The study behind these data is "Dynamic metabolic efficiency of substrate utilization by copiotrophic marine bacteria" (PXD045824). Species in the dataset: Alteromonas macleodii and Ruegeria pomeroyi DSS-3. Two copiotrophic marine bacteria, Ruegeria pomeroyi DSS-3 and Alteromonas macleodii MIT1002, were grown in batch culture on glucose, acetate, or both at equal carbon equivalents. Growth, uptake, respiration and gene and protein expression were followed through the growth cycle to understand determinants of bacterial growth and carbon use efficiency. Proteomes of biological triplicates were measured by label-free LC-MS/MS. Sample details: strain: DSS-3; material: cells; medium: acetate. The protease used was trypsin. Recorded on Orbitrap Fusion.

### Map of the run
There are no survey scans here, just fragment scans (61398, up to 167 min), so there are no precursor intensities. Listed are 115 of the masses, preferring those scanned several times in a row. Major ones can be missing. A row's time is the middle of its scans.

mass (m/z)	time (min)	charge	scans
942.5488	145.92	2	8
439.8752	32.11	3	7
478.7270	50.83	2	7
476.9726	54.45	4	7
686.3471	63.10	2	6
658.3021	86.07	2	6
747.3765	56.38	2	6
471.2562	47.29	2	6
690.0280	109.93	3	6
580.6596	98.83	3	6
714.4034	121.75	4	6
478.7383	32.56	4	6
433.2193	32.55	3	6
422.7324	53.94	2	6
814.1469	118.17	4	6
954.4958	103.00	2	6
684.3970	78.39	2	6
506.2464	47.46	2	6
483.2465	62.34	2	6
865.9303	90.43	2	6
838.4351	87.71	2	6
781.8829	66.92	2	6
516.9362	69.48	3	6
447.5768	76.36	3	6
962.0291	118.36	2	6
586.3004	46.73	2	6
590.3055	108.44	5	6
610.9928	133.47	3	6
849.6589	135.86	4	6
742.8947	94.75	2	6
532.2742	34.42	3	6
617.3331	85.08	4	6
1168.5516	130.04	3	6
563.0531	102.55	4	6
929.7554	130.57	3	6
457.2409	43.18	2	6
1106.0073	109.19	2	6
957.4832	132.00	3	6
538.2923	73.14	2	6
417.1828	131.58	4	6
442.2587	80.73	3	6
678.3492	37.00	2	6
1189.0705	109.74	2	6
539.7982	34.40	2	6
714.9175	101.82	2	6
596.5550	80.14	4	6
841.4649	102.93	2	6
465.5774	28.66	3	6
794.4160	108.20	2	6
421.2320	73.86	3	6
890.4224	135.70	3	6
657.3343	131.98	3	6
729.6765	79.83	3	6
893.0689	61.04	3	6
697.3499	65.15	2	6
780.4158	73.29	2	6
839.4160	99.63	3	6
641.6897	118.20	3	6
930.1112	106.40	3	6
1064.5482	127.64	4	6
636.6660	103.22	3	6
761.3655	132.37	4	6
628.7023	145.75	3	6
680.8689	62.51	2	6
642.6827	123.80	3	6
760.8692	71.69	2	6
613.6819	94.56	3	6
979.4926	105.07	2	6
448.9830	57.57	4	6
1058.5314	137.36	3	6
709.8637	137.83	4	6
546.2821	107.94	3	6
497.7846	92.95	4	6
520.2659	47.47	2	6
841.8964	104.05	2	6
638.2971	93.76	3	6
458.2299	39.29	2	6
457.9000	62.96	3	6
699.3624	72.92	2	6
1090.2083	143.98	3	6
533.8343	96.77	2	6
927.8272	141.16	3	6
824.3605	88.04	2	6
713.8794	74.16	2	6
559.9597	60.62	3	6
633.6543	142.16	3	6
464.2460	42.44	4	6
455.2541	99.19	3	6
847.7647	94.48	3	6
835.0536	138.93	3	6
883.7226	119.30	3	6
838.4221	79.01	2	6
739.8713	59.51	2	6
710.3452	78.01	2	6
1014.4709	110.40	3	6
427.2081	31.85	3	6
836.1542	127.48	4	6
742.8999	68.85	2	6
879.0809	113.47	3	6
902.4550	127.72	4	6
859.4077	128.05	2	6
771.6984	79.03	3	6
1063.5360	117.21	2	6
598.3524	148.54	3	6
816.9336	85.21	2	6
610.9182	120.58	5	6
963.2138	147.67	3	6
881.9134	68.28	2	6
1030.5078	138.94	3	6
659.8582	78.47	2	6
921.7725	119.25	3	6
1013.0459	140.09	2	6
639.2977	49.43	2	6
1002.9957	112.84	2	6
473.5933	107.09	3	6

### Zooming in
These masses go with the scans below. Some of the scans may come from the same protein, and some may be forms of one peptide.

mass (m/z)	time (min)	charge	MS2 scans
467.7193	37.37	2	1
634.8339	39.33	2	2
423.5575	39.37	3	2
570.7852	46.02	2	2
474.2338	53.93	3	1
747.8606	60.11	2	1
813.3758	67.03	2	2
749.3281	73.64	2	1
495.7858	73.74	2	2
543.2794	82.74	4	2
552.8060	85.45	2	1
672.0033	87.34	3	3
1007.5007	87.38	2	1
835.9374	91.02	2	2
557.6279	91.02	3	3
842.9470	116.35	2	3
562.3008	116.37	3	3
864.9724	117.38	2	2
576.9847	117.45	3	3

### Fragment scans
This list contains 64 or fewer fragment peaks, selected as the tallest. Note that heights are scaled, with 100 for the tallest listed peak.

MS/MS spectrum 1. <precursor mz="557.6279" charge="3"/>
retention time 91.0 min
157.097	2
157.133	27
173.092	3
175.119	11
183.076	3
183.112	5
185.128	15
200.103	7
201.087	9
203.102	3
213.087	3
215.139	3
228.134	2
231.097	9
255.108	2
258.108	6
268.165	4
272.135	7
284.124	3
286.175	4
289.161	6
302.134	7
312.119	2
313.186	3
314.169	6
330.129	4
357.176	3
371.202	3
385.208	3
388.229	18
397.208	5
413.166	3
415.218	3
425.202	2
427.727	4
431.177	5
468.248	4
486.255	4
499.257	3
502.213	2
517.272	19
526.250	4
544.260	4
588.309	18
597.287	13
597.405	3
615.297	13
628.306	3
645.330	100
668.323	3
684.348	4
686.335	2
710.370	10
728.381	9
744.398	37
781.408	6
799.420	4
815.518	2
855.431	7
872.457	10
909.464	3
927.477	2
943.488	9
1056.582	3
Fragment annotation:
- 175.119: y1+ +R
- 289.161: y2+ +N
- 388.229: y3+ +V
- 517.272: y4+ +E
- 588.309: y5+ +A
- 645.330: y6+ +G
- 744.398: y7+ +V
- 872.457: y8+ +Q
- 943.488: y9+ +A
- 1056.582: y10+ +L
- 185.128: b2+ +AL
- 286.175: b3+ +T
- 415.218: b4+ +E
- 486.255: b5+ +A
- 615.297: b6+ +E
- 728.381: b7+ +L
- 799.420: b8+ +A
- 927.477: b9+ +Q
- 272.135: y2-NH3+
- 371.202: y3-NH3+
- 499.257: y4-H2O+
- 628.306: y6-NH3+
- 855.431: y8-NH3+
- 427.727: y8-H2O++
- 684.348: y13-H2O++
- 268.165: b3-H2O+
- 397.208: b4-H2O+
- 468.248: b5-H2O+
- 597.287: b6-H2O+
- 710.370: b7-H2O+
- 781.408: b8-H2O+
- 909.464: b9-H2O+
- 157.133: a2+
- 157.097: VG internal
- 173.092: EA-CO internal
- 183.076: EA-H2O internal
- 200.103: AQ internal
- 201.087: EA internal
- 203.102: TE-CO internal
- 213.087: TE-H2O internal
- 215.139: LT internal
- 228.134: QV internal
- 231.097: TE internal
- 258.108: GAE internal
- 284.124: TEA-H2O internal
- 302.134: TEA internal
- 312.119: EAE-H2O internal
- 313.186: LAQ internal
- 314.169: AEL internal
- 330.129: EAE internal
- 357.176: VGAE internal
- 385.208: AELA internal
- 431.177: TEAE internal
Possible peptides:
1. ALTEAELAQVGAEVNR | 99%

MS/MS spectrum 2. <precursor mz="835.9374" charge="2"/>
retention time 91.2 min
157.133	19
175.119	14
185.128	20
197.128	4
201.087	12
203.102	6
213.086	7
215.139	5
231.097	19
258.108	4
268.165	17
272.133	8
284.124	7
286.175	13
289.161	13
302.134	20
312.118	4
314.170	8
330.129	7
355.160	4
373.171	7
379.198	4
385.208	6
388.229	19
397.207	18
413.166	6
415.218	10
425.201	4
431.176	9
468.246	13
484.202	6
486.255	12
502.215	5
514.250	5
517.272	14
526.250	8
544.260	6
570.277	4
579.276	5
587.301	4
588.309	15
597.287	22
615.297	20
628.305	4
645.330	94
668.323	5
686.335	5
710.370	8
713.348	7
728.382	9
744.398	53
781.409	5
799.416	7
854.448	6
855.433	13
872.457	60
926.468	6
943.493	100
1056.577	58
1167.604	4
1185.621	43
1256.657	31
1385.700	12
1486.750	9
The same neutral mass as scan 1, in a different charge state and at about the same time. The peaks in common include that scan's y3+, y4+, y5+, y6+, y7+, y8+, y9+ and y10+.
Fragment annotation:
- 175.119: y1+ +R
- 289.161: y2+ +N
- 388.229: y3+ +V
- 517.272: y4+ +E
- 588.309: y5+ +A
- 645.330: y6+ +G
- 744.398: y7+ +V
- 872.457: y8+ +Q
- 943.493: y9+ +A
- 1056.577: y10+ +L
- 1185.621: y11+ +E
- 1256.657: y12+ +A
- 1385.700: y13+ +E
- 1486.750: y14+ +T
- 185.128: b2+ +AL
- 286.175: b3+ +T
- 415.218: b4+ +E
- 486.255: b5+ +A
- 615.297: b6+ +E
- 728.382: b7+ +L
- 799.416: b8+ +A
- 272.133: y2-NH3+
- 628.305: y6-NH3+
- 854.448: y8-H2O+
- 855.433: y8-NH3+
- 926.468: y9-NH3+
- 1167.604: y11-H2O+
- 268.165: b3-H2O+
- 397.207: b4-H2O+
- 468.246: b5-H2O+
- 597.287: b6-H2O+
- 710.370: b7-H2O+
- 781.409: b8-H2O+
- 157.133: a2+
- 587.301: a6+
- 197.128: LT-H2O internal
- 201.087: EA internal
- 203.102: TE-CO internal
- 213.086: TE-H2O internal
- 215.139: LT internal
- 231.097: TE internal
- 258.108: GAE internal
- 284.124: TEA-H2O internal
- 302.134: TEA internal
- 312.118: EAE-H2O internal
- 314.170: AEL internal
- 330.129: EAE internal
- 385.208: AELA internal
- 431.176: TEAE internal
Possible peptides:
1. ALTEAELAQVGAEVNR | 99%

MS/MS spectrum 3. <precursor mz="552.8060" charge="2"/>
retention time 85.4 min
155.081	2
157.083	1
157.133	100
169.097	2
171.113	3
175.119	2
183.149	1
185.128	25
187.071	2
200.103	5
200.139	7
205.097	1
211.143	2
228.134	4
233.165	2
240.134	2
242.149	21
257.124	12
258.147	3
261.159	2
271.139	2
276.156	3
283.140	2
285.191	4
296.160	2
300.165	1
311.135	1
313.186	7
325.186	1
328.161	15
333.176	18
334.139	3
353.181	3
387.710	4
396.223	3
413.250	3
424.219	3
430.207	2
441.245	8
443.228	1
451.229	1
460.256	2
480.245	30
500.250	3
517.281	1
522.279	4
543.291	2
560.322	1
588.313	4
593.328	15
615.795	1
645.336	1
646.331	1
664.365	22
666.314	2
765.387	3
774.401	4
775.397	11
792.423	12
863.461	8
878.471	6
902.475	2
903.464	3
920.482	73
Fragment annotation:
- 276.156: y2+ +EK
- 333.176: y3+ +G
- 480.245: y4+ +F
- 593.328: y5+ +L
- 664.365: y6+ +A
- 792.423: y7+ +Q
- 863.461: y8+ +A
- 920.482: y9+ +G
- 517.281: y10++ +I
- 185.128: b2+ +AI
- 242.149: b3+ +G
- 313.186: b4+ +A
- 441.245: b5+ +Q
- 258.147: y2-H2O+
- 775.397: y7-NH3+
- 387.710: y7-H2O++
- 902.475: y9-H2O+
- 903.464: y9-NH3+
- 424.219: b5-NH3+
- 157.133: a2+
- 285.191: a4+
- 413.250: a5+
- 171.113: IG internal
- 187.071: GE internal
- 200.103: AQ internal
- 205.097: FG internal
- 233.165: LF-CO internal
- 257.124: GAQ internal
- 261.159: LF internal
- 271.139: AQA internal
- 328.161: GAQA internal
- 334.139: FGE internal
- 460.256: QALF internal
Possible peptides:
1. AIGAQALFGEK | 99%

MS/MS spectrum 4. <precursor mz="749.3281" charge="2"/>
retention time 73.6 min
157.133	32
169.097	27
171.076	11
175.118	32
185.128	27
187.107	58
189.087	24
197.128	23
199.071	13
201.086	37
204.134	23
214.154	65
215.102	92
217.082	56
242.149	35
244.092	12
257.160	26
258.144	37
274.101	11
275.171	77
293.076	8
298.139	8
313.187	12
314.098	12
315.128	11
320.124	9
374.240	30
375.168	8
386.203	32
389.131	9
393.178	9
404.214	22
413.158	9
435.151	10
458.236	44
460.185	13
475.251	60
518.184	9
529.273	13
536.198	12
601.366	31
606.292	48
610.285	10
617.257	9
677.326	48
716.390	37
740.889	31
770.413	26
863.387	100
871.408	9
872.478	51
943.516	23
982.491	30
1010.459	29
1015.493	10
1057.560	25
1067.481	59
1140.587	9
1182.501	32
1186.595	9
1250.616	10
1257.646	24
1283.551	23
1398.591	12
Fragment annotation:
- 275.171: y2+ +QK
- 404.214: y3+ +E
- 475.251: y4+ +A
- 606.292: y5+ +M
- 677.326: y6+ +A
- 863.387: y8+ +DA
- 1010.459: y9+ +F
- 1067.481: y10+ +G
- 1182.501: y11+ +D
- 1283.551: y12+ +T
- 1398.591: y13+ +D
- 215.102: b2+ +VD
- 257.160: y2-H2O+
- 258.144: y2-NH3+
- 386.203: y3-H2O+
- 298.139: b3-H2O+
- 617.257: b6-H2O+
- 187.107: a2+
- 189.087: DT-CO internal
- 199.071: DT-H2O internal
- 201.086: AE internal
- 217.082: DT internal
- 274.101: TDG internal
- 320.124: DGF internal
- 389.131: DTDG internal
- 435.151: DGFD internal
- 460.185: MAEQ internal
Possible peptides:
1. VDTDGFDAAMAEQK | 99%

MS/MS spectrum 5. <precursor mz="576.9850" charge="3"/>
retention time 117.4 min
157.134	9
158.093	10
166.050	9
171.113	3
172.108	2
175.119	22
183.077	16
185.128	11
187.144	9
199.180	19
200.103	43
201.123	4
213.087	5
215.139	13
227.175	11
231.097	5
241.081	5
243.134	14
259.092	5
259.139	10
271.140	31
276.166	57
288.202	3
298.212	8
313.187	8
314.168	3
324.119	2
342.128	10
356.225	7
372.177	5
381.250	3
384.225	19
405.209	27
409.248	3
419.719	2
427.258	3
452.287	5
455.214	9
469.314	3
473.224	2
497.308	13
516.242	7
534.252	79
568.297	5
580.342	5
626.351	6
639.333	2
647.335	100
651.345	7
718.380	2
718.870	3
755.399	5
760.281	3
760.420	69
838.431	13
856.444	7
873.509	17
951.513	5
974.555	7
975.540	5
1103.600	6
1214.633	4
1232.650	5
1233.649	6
Fragment annotation:
- 175.119: y1+ +R
- 276.166: y2+ +T
- 405.209: y3+ +E
- 534.252: y4+ +E
- 647.335: y5+ +L
- 760.420: y6+ +L
- 873.509: y7+ +L
- 974.555: y8+ +T
- 1103.600: y9+ +E
- 200.103: b2+ +AQ
- 271.140: b3+ +A
- 384.225: b4+ +L
- 497.308: b5+ +I
- 626.351: b6+ +E
- 755.399: b7+ +E
- 856.444: b8+ +T
- 158.093: y1-NH3+
- 259.139: y2-NH3+
- 516.242: y4-H2O+
- 1214.633: y10-H2O+
- 183.077: b2-NH3+
- 838.431: b8-H2O+
- 951.513: b9-H2O+
- 172.108: a2+
- 469.314: a5+
- 157.134: AL-CO internal
- 185.128: AL internal
- 187.144: TL-CO internal
- 199.180: LI-CO internal
- 213.087: ET-H2O internal
- 215.139: TL internal
- 227.175: LI internal
- 231.097: ET internal
- 241.081: EE-H2O internal
- 243.134: IE internal
- 259.092: EE internal
- 298.212: ALI internal
- 313.187: QAL internal
- 372.177: IEE internal
- 427.258: ALIE internal
- 473.224: IEET internal
Possible peptides:
1. AQALIEETLLLEETR | 99%

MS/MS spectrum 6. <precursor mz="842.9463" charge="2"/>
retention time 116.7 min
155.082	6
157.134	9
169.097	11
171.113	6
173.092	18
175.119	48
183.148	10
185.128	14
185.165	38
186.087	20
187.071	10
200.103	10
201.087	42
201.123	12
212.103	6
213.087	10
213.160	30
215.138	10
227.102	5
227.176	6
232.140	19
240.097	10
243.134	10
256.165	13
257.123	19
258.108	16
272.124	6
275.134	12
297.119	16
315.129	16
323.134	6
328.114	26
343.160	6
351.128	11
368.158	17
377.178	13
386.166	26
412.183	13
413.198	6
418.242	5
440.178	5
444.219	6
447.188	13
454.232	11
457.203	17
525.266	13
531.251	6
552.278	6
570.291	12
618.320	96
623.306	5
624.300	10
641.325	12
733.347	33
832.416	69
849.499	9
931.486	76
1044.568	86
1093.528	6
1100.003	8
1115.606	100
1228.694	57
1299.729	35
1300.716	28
Fragment annotation:
- 175.119: y1+ +R
- 377.178: y3+ +SD
- 618.320: y6+ +GAL
- 733.347: y7+ +D
- 832.416: y8+ +V
- 931.486: y9+ +V
- 1044.568: y10+ +L
- 1115.606: y11+ +A
- 1228.694: y12+ +L
- 1299.729: y13+ +A
- 201.087: b2+ +AE
- 258.108: b3+ +G
- 386.166: b4+ +Q
- 457.203: b5+ +A
- 570.291: b6+ +L
- 641.325: b7+ +A
- 240.097: b3-H2O+
- 368.158: b4-H2O+
- 440.178: b5-NH3+
- 552.278: b6-H2O+
- 624.300: b7-NH3+
- 173.092: a2+
- 157.134: AL-CO internal
- 185.128: AL internal
- 185.165: LV-CO internal
- 186.087: GQ internal
- 187.071: EG internal
- 200.103: QA internal
- 201.123: LS internal
- 213.160: LV internal
- 256.165: ALA internal
- 257.123: GQA internal
- 272.124: VDG internal
- 297.119: EGQ-H2O internal
- 315.129: EGQ internal
- 343.160: VDGA internal
Possible peptides:
1. AEGQALALVVDGALSDR | 99%

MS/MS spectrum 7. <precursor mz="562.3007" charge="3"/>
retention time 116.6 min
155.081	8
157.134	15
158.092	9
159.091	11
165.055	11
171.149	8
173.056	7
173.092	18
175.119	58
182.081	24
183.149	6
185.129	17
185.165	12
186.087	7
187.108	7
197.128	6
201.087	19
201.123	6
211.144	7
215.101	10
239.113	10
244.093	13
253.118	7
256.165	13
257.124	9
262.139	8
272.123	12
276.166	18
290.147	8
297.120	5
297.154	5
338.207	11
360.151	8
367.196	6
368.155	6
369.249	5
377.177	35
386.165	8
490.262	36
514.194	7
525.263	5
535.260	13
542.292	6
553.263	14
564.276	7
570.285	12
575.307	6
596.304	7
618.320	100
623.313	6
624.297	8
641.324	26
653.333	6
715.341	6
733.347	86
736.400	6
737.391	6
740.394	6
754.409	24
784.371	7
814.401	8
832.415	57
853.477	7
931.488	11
Same neutral mass as scan 6, in a different charge state and at about the same time. The peaks in common include scan 6's b6+, b7+, y1+, y3+, y6+, y7+, y8+ and y9+.
Fragment annotation:
- 175.119: y1+ +R
- 290.147: y2+ +D
- 377.177: y3+ +S
- 490.262: y4+ +L
- 618.320: y6+ +GA
- 733.347: y7+ +D
- 832.415: y8+ +V
- 931.488: y9+ +V
- 201.087: b2+ +AE
- 386.165: b4+ +GQ
- 570.285: b6+ +AL
- 641.324: b7+ +A
- 754.409: b8+ +L
- 853.477: b9+ +V
- 158.092: y1-NH3+
- 360.151: y3-NH3+
- 715.341: y7-H2O+
- 814.401: y8-H2O+
- 368.155: b4-H2O+
- 553.263: b6-NH3+
- 623.313: b7-H2O+
- 624.297: b7-NH3+
- 736.400: b8-H2O+
- 173.092: a2+
- 542.292: a6+
- 157.134: AL-CO internal
- 173.056: DG internal
- 185.129: AL internal
- 186.087: GQ internal
- 187.108: VD-CO internal
- 201.123: LS internal
- 215.101: VD internal
- 244.093: DGA internal
- 256.165: ALA internal
- 257.124: GQA internal
- 272.123: VDG internal
- 369.249: ALAL internal
Possible peptides:
1. AEGQALALVVDGALSDR | 99%

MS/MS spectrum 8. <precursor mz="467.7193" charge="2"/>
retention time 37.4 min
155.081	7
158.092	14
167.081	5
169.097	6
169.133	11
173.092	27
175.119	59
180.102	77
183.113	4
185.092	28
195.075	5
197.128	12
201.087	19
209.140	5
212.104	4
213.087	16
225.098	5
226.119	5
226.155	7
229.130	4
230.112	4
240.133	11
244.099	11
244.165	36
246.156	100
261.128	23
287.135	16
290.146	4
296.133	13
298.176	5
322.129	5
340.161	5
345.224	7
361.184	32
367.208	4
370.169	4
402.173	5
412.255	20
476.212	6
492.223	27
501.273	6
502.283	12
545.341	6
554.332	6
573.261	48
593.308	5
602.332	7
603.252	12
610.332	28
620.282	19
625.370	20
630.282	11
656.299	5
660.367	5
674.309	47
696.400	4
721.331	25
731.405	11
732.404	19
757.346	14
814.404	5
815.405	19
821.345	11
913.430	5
Fragment annotation:
- 175.119: y1+ +R
- 246.156: y2+ +A
- 361.184: y3+ +D
- 476.212: y4+ +D
- 573.261: y5+ +P
- 287.135: y5++
- 674.309: y6+ +T
- 821.345: y7+ +M(ox)
- 261.128: b2+ +IM(ox)
- 158.092: y1-NH3+
- 229.130: y2-NH3+
- 656.299: y6-H2O+
- 757.346: y7-CH4SO+
- 402.173: y7-H2O++
- 197.128: b2-CH4SO+
- 298.176: b3-CH4SO+
Possible peptides:
1. IM(ox)TPDDAR | 99%
Apparently also in the isolation window: AEADTVVAR, 2+, precursor 466.25. Ions: b2+ 201.087, y3+ 345.224, y5+ 545.341, y6+ 660.367, y7+ 731.405

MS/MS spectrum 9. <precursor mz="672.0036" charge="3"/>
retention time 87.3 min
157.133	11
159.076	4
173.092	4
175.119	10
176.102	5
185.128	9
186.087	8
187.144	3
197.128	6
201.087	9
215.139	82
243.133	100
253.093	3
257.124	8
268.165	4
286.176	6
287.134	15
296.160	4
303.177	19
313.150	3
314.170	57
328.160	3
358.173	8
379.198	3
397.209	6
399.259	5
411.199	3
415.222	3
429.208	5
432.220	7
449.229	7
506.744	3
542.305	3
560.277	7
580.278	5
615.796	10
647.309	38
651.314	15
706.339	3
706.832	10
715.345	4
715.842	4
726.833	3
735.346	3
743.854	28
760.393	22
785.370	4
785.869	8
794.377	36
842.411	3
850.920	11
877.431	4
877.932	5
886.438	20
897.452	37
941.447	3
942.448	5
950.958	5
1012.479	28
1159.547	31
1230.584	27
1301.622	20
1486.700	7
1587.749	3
Fragment annotation:
- 175.119: y1+ +R
- 303.177: y3+ +GA
- 432.220: y4+ +E
- 560.277: y5+ +Q
- 647.309: y6+ +S
- 760.393: y7+ +L
- 897.452: y8+ +H
- 449.229: y8++
- 1012.479: y9+ +D
- 506.744: y9++
- 1159.547: y10+ +F
- 580.278: y10++
- 1230.584: y11+ +A
- 615.796: y11++
- 1301.622: y12+ +A
- 651.314: y12++
- 715.345: y13++ +Q
- 1486.700: y14+ +G
- 743.854: y14++
- 1587.749: y15+ +T
- 794.377: y15++
- 850.920: y16++ +L
- 886.438: y17++ +A
- 950.958: y18++ +E
- 243.133: b2+ +IE
- 314.170: b3+ +A
- 706.339: y13-H2O++
- 706.832: y13-NH3++
- 735.346: y14-NH3++
- 785.370: y15-H2O++
- 785.869: y15-NH3++
- 842.411: y16-NH3++
- 877.431: y17-H2O++
- 877.932: y17-NH3++
- 942.448: y18-NH3++
- 296.160: b3-H2O+
- 215.139: a2+
- 286.176: a3+
- 157.133: AL-CO internal
- 159.076: TG internal
- 173.092: EA-CO internal
- 185.128: AL internal
- 186.087: GQ internal
- 201.087: EA internal
- 253.093: DH internal
- 257.124: GQA internal
- 287.134: TGQ internal
- 328.160: GQAA internal
- 358.173: TGQA internal
- 715.842: y13++ isotope
Possible peptides:
1. IEALTGQAAFDHLSQEGAR | 99%

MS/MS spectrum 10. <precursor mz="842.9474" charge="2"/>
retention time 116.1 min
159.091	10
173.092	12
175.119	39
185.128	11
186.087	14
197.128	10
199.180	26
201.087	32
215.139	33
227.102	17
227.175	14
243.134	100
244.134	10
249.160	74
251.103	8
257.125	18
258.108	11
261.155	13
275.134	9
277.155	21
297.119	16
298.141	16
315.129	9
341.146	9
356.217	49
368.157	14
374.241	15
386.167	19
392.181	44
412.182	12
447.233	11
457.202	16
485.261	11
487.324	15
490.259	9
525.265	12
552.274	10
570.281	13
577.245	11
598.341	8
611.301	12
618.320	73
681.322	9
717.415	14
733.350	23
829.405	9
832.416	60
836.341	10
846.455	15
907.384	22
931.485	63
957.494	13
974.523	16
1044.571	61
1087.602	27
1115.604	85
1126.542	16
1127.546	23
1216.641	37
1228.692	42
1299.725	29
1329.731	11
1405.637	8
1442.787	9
The same neutral mass as scan 7, at another charge. Shared peaks include scan 7's b4+, b6+, y1+, y4+, y6+, y7+, y8+ and y9+.
Fragment annotation:
- 175.119: y1+ +R
- 490.259: y4+ +LSD
- 618.320: y6+ +GA
- 733.350: y7+ +D
- 832.416: y8+ +V
- 931.485: y9+ +V
- 1044.571: y10+ +L
- 1115.604: y11+ +A
- 1228.692: y12+ +L
- 1299.725: y13+ +A
- 201.087: b2+ +AE
- 258.108: b3+ +G
- 386.167: b4+ +Q
- 457.202: b5+ +A
- 570.281: b6+ +L
- 368.157: b4-H2O+
- 552.274: b6-H2O+
- 173.092: a2+
- 185.128: AL internal
- 186.087: GQ internal
- 257.125: GQA internal
- 297.119: EGQ-H2O internal
- 315.129: EGQ internal
Possible peptides:
1. AEGQALALVVDGALSDR | 99%

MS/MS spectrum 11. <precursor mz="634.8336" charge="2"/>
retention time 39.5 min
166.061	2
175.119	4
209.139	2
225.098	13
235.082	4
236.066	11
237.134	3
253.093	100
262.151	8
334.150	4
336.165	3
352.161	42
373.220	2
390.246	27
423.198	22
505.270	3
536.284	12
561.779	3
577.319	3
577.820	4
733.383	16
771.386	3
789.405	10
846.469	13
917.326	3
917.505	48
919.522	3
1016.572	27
Fragment annotation:
- 390.246: y3+ +SRK
- 505.270: y4+ +D
- 733.383: y6+ +VE
- 846.469: y7+ +L
- 917.505: y8+ +A
- 1016.572: y9+ +V
- 577.319: y10++ +H
- 253.093: b2+ +DH
- 352.161: b3+ +V
- 423.198: b4+ +A
- 536.284: b5+ +L
- 561.779: b10++
- 373.220: y3-NH3+
- 235.082: b2-H2O+
- 334.150: b3-H2O+
- 225.098: a2+
- 209.139: HV-CO internal
- 237.134: HV internal
Possible peptides:
1. DHVALVEDSRK | 99%

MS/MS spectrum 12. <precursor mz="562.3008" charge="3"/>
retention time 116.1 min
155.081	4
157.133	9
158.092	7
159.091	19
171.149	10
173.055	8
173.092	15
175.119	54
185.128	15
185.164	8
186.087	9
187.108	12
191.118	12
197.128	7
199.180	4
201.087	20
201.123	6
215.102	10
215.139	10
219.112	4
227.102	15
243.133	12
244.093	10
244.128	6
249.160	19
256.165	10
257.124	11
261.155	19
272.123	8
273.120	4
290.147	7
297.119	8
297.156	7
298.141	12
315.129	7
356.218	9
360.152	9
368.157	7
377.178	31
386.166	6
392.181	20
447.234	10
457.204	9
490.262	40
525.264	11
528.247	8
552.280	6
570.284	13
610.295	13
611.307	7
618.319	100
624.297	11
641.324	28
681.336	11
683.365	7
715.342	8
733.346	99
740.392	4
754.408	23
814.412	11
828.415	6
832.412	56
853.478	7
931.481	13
The same precursor as scan 7. Shared peaks include scan 7's y1+, y2+, y3+, y4+, y6+, y7+, y8+ and y9+.
Fragment annotation:
- 175.119: y1+ +R
- 290.147: y2+ +D
- 377.178: y3+ +S
- 490.262: y4+ +L
- 618.319: y6+ +GA
- 733.346: y7+ +D
- 832.412: y8+ +V
- 931.481: y9+ +V
- 201.087: b2+ +AE
- 386.166: b4+ +GQ
- 457.204: b5+ +A
- 570.284: b6+ +L
- 641.324: b7+ +A
- 754.408: b8+ +L
- 853.478: b9+ +V
- 158.092: y1-NH3+
- 273.120: y2-NH3+
- 360.152: y3-NH3+
- 715.342: y7-H2O+
- 814.412: y8-H2O+
- 368.157: b4-H2O+
- 552.280: b6-H2O+
- 624.297: b7-NH3+
- 173.092: a2+
- 157.133: AL-CO internal
- 173.055: DG internal
- 185.128: AL internal
- 186.087: GQ internal
- 187.108: VD-CO internal
- 201.123: LS internal
- 215.102: VD internal
- 244.093: DGA internal
- 256.165: ALA internal
- 257.124: GQA internal
- 272.123: VDG internal
- 297.119: EGQ-H2O internal
- 315.129: EGQ internal
Possible peptides:
1. AEGQALALVVDGALSDR | 99%

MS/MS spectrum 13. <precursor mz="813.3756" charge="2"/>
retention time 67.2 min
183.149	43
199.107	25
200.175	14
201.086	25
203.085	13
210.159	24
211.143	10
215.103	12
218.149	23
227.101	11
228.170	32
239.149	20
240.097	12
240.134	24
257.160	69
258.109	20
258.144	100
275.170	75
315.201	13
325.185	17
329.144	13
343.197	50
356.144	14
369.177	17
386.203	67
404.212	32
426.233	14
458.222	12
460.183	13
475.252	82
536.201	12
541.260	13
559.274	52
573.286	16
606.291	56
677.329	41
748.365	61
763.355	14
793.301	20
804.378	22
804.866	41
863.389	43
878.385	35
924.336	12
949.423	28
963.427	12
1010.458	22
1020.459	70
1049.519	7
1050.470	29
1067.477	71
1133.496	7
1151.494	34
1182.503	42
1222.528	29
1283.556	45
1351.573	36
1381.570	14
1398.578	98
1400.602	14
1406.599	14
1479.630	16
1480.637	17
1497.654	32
Against scan 4, the neutral mass is about 128.10 Da heavier. Shared peaks include scan 4's y5+, y6+, y8+, y9+, y10+, y11+, y12+ and y13+. Shifted by that mass: that scan's b2+ to 343.197 (b3+ here).
Fragment annotation:
- 275.170: y2+ +QK
- 404.212: y3+ +E
- 475.252: y4+ +A
- 606.291: y5+ +M
- 677.329: y6+ +A
- 748.365: y7+ +A
- 863.389: y8+ +D
- 1010.458: y9+ +F
- 1067.477: y10+ +G
- 1182.503: y11+ +D
- 1283.556: y12+ +T
- 1398.578: y13+ +D
- 1497.654: y14+ +V
- 228.170: b2+ +KV
- 343.197: b3+ +D
- 559.274: b5+ +TD
- 763.355: b7+ +GF
- 878.385: b8+ +D
- 949.423: b9+ +A
- 1020.459: b10+ +A
- 1151.494: b11+ +M
- 1222.528: b12+ +A
- 1351.573: b13+ +E
- 1479.630: b14+ +Q
- 257.160: y2-H2O+
- 258.144: y2-NH3+
- 386.203: y3-H2O+
- 458.222: y4-NH3+
- 1381.570: y13-NH3+
- 1480.637: y14-NH3+
- 210.159: b2-H2O+
- 211.143: b2-NH3+
- 325.185: b3-H2O+
- 426.233: b4-H2O+
- 541.260: b5-H2O+
- 1133.496: b11-H2O+
- 200.175: a2+
- 315.201: a3+
- 804.378: p-H2O++
- 804.866: p-NH3++
- 201.086: AE internal
- 203.085: AM internal
- 215.103: VD internal
- 240.097: EQ-H2O internal
- 258.109: EQ internal
- 329.144: AEQ internal
- 460.183: MAEQ internal
Possible peptides:
1. KVDTDGFDAAMAEQK | 99%

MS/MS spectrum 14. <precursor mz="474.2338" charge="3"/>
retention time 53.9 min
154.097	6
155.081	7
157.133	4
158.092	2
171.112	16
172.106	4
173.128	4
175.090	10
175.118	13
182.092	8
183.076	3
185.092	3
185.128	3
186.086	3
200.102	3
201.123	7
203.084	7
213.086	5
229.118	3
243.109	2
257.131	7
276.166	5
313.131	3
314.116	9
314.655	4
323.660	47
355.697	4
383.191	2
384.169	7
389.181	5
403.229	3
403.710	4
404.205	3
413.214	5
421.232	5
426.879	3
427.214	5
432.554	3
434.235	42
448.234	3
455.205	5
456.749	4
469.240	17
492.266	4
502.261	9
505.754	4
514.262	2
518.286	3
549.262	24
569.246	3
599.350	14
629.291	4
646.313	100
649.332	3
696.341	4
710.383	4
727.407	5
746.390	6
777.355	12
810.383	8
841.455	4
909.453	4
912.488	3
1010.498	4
Fragment annotation: -
Possible peptides: none found

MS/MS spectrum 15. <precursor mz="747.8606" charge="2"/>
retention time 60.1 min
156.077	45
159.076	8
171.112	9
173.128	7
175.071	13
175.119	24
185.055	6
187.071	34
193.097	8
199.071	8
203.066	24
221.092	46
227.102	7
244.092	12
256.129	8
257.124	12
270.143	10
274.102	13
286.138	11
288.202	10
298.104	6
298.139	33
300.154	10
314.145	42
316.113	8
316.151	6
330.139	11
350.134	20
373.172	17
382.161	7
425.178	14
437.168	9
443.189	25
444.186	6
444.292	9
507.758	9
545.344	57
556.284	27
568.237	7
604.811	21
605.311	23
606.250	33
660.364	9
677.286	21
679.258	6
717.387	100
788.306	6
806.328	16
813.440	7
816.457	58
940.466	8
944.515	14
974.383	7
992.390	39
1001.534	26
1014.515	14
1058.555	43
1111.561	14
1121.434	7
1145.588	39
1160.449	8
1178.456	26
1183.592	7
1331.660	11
Fragment annotation:
- 175.119: y1+ +R
- 288.202: y2+ +I
- 444.292: y4+ +GV
- 545.344: y5+ +T
- 660.364: y6+ +D
- 717.387: y7+ +G
- 816.457: y8+ +V
- 944.515: y9+ +Q
- 1001.534: y10+ +G
- 1058.555: y11+ +G
- 1145.588: y12+ +S
- 1331.660: y14+ +GE
- 221.092: b2+ +YG
- 350.134: b3+ +E
- 437.168: b4+ +S
- 193.097: a2+
- 159.076: TG internal
- 187.071: GE internal
- 274.102: GES internal
- 330.139: SGGQ internal
- 373.172: VGDT internal
Possible peptides:
1. YGESGGQVGDTGVIR | 99%

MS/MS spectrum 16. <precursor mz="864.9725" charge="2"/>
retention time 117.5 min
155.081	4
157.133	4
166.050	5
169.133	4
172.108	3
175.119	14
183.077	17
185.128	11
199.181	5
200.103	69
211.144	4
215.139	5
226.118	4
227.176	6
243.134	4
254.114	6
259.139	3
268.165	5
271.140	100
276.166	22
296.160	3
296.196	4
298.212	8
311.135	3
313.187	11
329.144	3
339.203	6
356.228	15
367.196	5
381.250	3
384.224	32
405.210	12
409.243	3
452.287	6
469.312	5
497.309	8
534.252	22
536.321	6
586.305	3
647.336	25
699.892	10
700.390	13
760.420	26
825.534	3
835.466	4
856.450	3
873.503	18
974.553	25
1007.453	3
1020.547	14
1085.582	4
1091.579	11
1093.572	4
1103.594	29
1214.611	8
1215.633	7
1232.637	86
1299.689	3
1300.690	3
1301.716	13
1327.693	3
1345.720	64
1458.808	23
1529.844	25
Same neutral mass as scan 5, at another charge and at about the same time. Shared peaks include scan 5's y2+, y3+, y4+, y5+, y6+, y7+, y8+ and y9+.
Fragment annotation:
- 175.119: y1+ +R
- 276.166: y2+ +T
- 405.210: y3+ +E
- 534.252: y4+ +E
- 647.336: y5+ +L
- 760.420: y6+ +L
- 873.503: y7+ +L
- 974.553: y8+ +T
- 1103.594: y9+ +E
- 1232.637: y10+ +E
- 1345.720: y11+ +I
- 1458.808: y12+ +L
- 1529.844: y13+ +A
- 200.103: b2+ +AQ
- 271.140: b3+ +A
- 384.224: b4+ +L
- 497.309: b5+ +I
- 259.139: y2-NH3+
- 1085.582: y9-H2O+
- 183.077: b2-NH3+
- 254.114: b3-NH3+
- 367.196: b4-NH3+
- 172.108: a2+
- 356.228: a4+
- 469.312: a5+
- 157.133: AL-CO internal
- 185.128: AL internal
- 199.181: LI-CO internal
- 215.139: TL internal
- 227.176: LI internal
- 243.134: IE internal
- 298.212: ALI internal
- 313.187: QAL internal
Possible peptides:
1. AQALIEETLLLEETR | 99%

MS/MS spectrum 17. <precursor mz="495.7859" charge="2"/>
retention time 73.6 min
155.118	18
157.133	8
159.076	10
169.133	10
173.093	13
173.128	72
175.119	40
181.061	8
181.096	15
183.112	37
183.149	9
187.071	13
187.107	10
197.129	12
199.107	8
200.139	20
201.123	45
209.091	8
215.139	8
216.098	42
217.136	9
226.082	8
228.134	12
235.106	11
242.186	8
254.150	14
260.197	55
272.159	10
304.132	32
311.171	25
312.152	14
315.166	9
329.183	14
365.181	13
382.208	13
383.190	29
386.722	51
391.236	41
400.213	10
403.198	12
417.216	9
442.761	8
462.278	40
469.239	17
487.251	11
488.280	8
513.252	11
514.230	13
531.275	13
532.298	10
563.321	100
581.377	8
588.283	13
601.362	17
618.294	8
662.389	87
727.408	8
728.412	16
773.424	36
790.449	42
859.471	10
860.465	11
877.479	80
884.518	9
Fragment annotation:
- 260.197: y2+ +LK
- 391.236: y3+ +M
- 462.278: y4+ +A
- 563.321: y5+ +T
- 662.389: y6+ +V
- 790.449: y7+ +Q
- 877.479: y8+ +S
- 201.123: b2+ +LS
- 329.183: b3+ +Q
- 242.186: y2-H2O+
- 773.424: y7-NH3+
- 386.722: y7-H2O++
- 859.471: y8-H2O+
- 183.112: b2-H2O+
- 311.171: b3-H2O+
- 312.152: b3-NH3+
- 173.128: a2+
- 173.093: TA internal
- 200.139: QV-CO internal
- 216.098: SQ internal
- 228.134: QV internal
- 254.150: VTA-H2O internal
- 272.159: VTA internal
- 304.132: TAM internal
- 315.166: SQV internal
- 403.198: VTAM internal
- 417.216: TAML internal
Possible peptides:
1. LSQVTAMLK | 99%

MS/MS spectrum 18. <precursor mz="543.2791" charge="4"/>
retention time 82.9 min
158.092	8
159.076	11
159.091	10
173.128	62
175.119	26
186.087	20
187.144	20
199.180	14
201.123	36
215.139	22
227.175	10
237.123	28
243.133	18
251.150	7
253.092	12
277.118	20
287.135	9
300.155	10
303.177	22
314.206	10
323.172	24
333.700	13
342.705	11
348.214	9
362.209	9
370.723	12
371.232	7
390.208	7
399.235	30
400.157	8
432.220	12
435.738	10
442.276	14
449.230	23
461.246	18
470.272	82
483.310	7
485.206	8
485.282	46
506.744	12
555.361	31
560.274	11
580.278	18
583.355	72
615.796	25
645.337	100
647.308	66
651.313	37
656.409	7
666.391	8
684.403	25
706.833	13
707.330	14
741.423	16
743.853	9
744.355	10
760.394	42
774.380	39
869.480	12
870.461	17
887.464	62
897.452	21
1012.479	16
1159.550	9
Against scan 9, this peptide measures about 156.10 Da heavier. The peaks in common include scan 9's y8++, y9+, y9++, y10+, y10++, y11++, y12++ and y14++. Shifted by that mass: that scan's b2+ to 399.235 (b3+ here), b3+ to 470.272 (b4+ here).
Fragment annotation:
- 175.119: y1+ +R
- 303.177: y3+ +GA
- 432.220: y4+ +E
- 560.274: y5+ +Q
- 647.308: y6+ +S
- 760.394: y7+ +L
- 897.452: y8+ +H
- 449.230: y8++
- 1012.479: y9+ +D
- 506.744: y9++
- 1159.550: y10+ +F
- 580.278: y10++
- 615.796: y11++ +A
- 651.313: y12++ +A
- 743.853: y14++ +GQ
- 399.235: b3+ +RIE
- 470.272: b4+ +A
- 583.355: b5+ +L
- 684.403: b6+ +T
- 342.705: b6++
- 741.423: b7+ +G
- 869.480: b8+ +Q
- 158.092: y1-NH3+
- 706.833: y13-NH3++
- 666.391: b6-H2O+
- 333.700: b6-H2O++
- 362.209: b7-H2O++
- 442.276: a4+
- 555.361: a5+
- 656.409: a6+
- 159.076: TG internal
- 173.128: LS-CO internal
- 186.087: GQ internal
- 187.144: LT-CO internal
- 201.123: LS internal
- 215.139: LT internal
- 243.133: IE internal
- 251.150: HL internal
- 253.092: DH internal
- 287.135: TGQ internal
- 707.330: y13-NH3++ isotope
- 744.355: y14++ isotope
Possible peptides:
1. RIEALTGQAAFDHLSQEGAR | 99%

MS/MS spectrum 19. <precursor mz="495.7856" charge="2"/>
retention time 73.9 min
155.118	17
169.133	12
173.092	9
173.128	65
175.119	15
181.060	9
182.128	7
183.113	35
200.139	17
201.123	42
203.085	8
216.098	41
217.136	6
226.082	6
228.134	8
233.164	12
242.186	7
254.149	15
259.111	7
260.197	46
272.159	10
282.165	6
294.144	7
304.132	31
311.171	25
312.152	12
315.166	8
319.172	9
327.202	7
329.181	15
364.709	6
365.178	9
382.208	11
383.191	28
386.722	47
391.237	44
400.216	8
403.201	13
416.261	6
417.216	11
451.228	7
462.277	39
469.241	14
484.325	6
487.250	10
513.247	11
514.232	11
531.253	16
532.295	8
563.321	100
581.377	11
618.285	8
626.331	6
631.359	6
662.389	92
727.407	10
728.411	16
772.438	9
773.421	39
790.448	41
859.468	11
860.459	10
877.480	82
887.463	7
Same precursor as scan 17 and at about the same time. The peaks in common include that scan's b3+, y2+, y3+, y4+, y5+, y6+, y7+ and y8+.
Fragment annotation:
- 260.197: y2+ +LK
- 391.237: y3+ +M
- 462.277: y4+ +A
- 563.321: y5+ +T
- 282.165: y5++
- 662.389: y6+ +V
- 790.448: y7+ +Q
- 877.480: y8+ +S
- 201.123: b2+ +LS
- 329.181: b3+ +Q
- 242.186: y2-H2O+
- 772.438: y7-H2O+
- 773.421: y7-NH3+
- 386.722: y7-H2O++
- 859.468: y8-H2O+
- 860.459: y8-NH3+
- 183.113: b2-H2O+
- 311.171: b3-H2O+
- 312.152: b3-NH3+
- 173.128: a2+
- 173.092: TA internal
- 200.139: QV-CO internal
- 203.085: AM internal
- 216.098: SQ internal
- 228.134: QV internal
- 254.149: VTA-H2O internal
- 272.159: VTA internal
- 304.132: TAM internal
- 315.166: SQV internal
- 400.216: QVTA internal
- 403.201: VTAM internal
- 417.216: TAML internal
Possible peptides:
1. LSQVTAMLK | 99%

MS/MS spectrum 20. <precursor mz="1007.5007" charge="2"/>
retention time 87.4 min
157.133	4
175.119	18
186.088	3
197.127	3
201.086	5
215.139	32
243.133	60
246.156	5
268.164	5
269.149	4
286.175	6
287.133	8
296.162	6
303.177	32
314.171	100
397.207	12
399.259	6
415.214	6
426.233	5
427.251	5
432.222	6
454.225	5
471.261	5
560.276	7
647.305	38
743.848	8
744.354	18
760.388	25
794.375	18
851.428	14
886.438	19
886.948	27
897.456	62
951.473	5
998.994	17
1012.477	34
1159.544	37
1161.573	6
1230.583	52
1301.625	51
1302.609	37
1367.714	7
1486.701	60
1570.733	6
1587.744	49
Same neutral mass as scan 9, at another charge and at about the same time. Shared peaks include scan 9's y10+, y11+, y12+, y14+, y14++, y15+, y15++ and y17++.
Fragment annotation:
- 175.119: y1+ +R
- 246.156: y2+ +A
- 303.177: y3+ +G
- 432.222: y4+ +E
- 560.276: y5+ +Q
- 647.305: y6+ +S
- 760.388: y7+ +L
- 897.456: y8+ +H
- 1012.477: y9+ +D
- 1159.544: y10+ +F
- 1230.583: y11+ +A
- 1301.625: y12+ +A
- 1486.701: y14+ +GQ
- 743.848: y14++
- 1587.744: y15+ +T
- 794.375: y15++
- 886.438: y17++ +AL
- 243.133: b2+ +IE
- 314.171: b3+ +A
- 427.251: b4+ +L
- 1570.733: y15-NH3+
- 296.162: b3-H2O+
- 215.139: a2+
- 286.175: a3+
- 399.259: a4+
- 998.994: p-NH3++
- 186.088: GQ internal
- 201.086: EA internal
- 287.133: TGQ internal
- 886.948: y17++ isotope
Possible peptides:
1. IEALTGQAAFDHLSQEGAR | 99%

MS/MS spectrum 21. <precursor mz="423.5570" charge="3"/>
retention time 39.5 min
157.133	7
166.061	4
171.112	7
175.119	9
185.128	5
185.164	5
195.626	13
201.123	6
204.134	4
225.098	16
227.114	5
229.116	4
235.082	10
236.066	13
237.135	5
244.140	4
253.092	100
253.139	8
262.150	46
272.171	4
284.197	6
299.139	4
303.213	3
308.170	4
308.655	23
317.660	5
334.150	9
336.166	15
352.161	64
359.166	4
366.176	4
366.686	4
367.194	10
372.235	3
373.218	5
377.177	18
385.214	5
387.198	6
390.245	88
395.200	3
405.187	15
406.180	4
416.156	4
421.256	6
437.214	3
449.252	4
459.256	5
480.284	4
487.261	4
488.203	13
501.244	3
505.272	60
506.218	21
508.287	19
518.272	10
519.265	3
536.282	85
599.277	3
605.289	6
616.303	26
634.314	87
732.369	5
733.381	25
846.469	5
Same neutral mass as scan 11, at another charge and at about the same time. Recurring here: scan 11's b2+, b3+, b5+, y3+, y4+, y6+ and y7+.
Fragment annotation:
- 303.213: y2+ +RK
- 390.245: y3+ +S
- 195.626: y3++
- 505.272: y4+ +D
- 253.139: y4++
- 634.314: y5+ +E
- 317.660: y5++
- 733.381: y6+ +V
- 367.194: y6++
- 846.469: y7+ +L
- 459.256: y8++ +A
- 385.214: y10+++ +HV
- 253.092: b2+ +DH
- 352.161: b3+ +V
- 536.282: b5+ +AL
- 372.235: y3-H2O+
- 373.218: y3-NH3+
- 487.261: y4-H2O+
- 616.303: y5-H2O+
- 308.655: y5-H2O++
- 235.082: b2-H2O+
- 334.150: b3-H2O+
- 405.187: b4-H2O+
- 518.272: b5-H2O+
- 225.098: a2+
- 508.287: a5+
- 157.133: AL-CO internal
- 171.112: VA internal
- 185.128: AL internal
- 201.123: VE-CO internal
- 229.116: VE internal
- 237.135: HV internal
- 244.140: SR internal
- 284.197: VAL internal
- 308.170: HVA internal
- 359.166: DSR internal
- 421.256: HVAL internal
Possible peptides:
1. DHVALVEDSRK | 99%

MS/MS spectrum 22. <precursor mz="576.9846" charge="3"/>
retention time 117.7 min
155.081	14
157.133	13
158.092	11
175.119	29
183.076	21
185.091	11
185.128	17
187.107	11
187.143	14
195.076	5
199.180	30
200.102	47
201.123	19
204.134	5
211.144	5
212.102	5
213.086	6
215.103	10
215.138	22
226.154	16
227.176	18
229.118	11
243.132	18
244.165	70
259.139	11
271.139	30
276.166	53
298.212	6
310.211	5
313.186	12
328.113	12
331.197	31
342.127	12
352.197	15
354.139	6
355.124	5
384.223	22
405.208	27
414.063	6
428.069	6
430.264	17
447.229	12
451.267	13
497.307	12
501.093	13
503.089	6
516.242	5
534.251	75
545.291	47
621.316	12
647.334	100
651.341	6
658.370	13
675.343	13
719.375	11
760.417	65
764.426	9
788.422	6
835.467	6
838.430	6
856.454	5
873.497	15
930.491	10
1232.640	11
The same precursor as scan 5 and at about the same time. The peaks in common include scan 5's b5+, y1+, y2+, y3+, y4+, y5+, y6+ and y7+.
Fragment annotation:
- 175.119: y1+ +R
- 276.166: y2+ +T
- 405.208: y3+ +E
- 534.251: y4+ +E
- 647.334: y5+ +L
- 760.417: y6+ +L
- 873.497: y7+ +L
- 1232.640: y10+ +EET
- 200.102: b2+ +AQ
- 271.139: b3+ +A
- 384.223: b4+ +L
- 497.307: b5+ +I
- 158.092: y1-NH3+
- 259.139: y2-NH3+
- 516.242: y4-H2O+
- 183.076: b2-NH3+
- 838.430: b8-H2O+
- 157.133: AL-CO internal
- 185.128: AL internal
- 187.143: TL-CO internal
- 199.180: LI-CO internal
- 215.138: TL internal
- 227.176: LI internal
- 243.132: IE internal
- 298.212: ALI internal
- 313.186: QAL internal
Possible peptides:
1. AQALIEETLLLEETR | 99%

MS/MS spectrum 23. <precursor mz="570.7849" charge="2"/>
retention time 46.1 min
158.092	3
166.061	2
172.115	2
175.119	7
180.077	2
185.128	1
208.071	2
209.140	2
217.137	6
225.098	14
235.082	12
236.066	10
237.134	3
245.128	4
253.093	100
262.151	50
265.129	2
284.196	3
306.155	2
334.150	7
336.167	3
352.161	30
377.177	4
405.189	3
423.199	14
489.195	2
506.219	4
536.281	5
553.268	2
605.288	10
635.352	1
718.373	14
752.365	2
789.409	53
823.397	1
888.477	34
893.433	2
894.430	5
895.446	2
Against scan 21, the neutral mass is about 128.09 Da lighter. The peaks in common include scan 21's b2+, b3+ and b5+. Shifted by that mass: scan 21's y2+ to 175.119 (y1+ here), y3+ to 262.151 (y2+ here), y4+ to 377.177 (y3+ here), y5+ to 506.219 (y4+ here), y6+ to 605.288 (y5+ here).
Fragment annotation:
- 175.119: y1+ +R
- 262.151: y2+ +S
- 377.177: y3+ +D
- 506.219: y4+ +E
- 605.288: y5+ +V
- 718.373: y6+ +L
- 789.409: y7+ +A
- 888.477: y8+ +V
- 253.093: b2+ +DH
- 352.161: b3+ +V
- 423.199: b4+ +A
- 536.281: b5+ +L
- 635.352: b6+ +V
- 158.092: y1-NH3+
- 489.195: y4-NH3+
- 235.082: b2-H2O+
- 334.150: b3-H2O+
- 405.189: b4-H2O+
- 225.098: a2+
- 185.128: AL internal
- 209.140: HV-CO internal
- 237.134: HV internal
- 284.196: VAL internal
Possible peptides:
1. DHVALVEDSR | 99%

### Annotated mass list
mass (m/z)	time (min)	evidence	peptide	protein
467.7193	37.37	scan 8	IM(ox)TPDDAR	alaS
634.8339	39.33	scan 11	DHVALVEDSRK	alaS
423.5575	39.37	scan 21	DHVALVEDSRK	alaS
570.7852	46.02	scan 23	DHVALVEDSR	alaS
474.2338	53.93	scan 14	unknown	-
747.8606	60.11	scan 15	YGESGGQVGDTGVIR	alaS
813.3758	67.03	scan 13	KVDTDGFDAAMAEQK	alaS
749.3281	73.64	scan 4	VDTDGFDAAMAEQK	alaS
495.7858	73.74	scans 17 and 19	LSQVTAMLK	alaS
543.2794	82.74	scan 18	RIEALTGQAAFDHLSQEGAR	alaS
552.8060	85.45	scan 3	AIGAQALFGEK	alaS
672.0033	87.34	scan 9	IEALTGQAAFDHLSQEGAR	alaS
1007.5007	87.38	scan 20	IEALTGQAAFDHLSQEGAR	alaS
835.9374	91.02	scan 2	ALTEAELAQVGAEVNR	alaS
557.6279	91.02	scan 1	ALTEAELAQVGAEVNR	alaS
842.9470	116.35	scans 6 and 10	AEGQALALVVDGALSDR	alaS
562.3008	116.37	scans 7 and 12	AEGQALALVVDGALSDR	alaS
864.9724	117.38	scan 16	AQALIEETLLLEETR	alaS
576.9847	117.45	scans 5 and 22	AQALIEETLLLEETR	alaS

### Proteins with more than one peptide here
- Scans 1, 2, 3, 4, 5, 6, 7, 8, 9, 10, 11, 12, 13, 15, 16, 17, 18, 19, 20, 21, 22 and 23: 13 peptides of Alanine--tRNA ligase (alaS, Q5LRU1). These scans cover residues 343-357, 411-425, 464-480, 497-511, 517-527, 606-621, 633-651 and 708-736 of its 890 residues.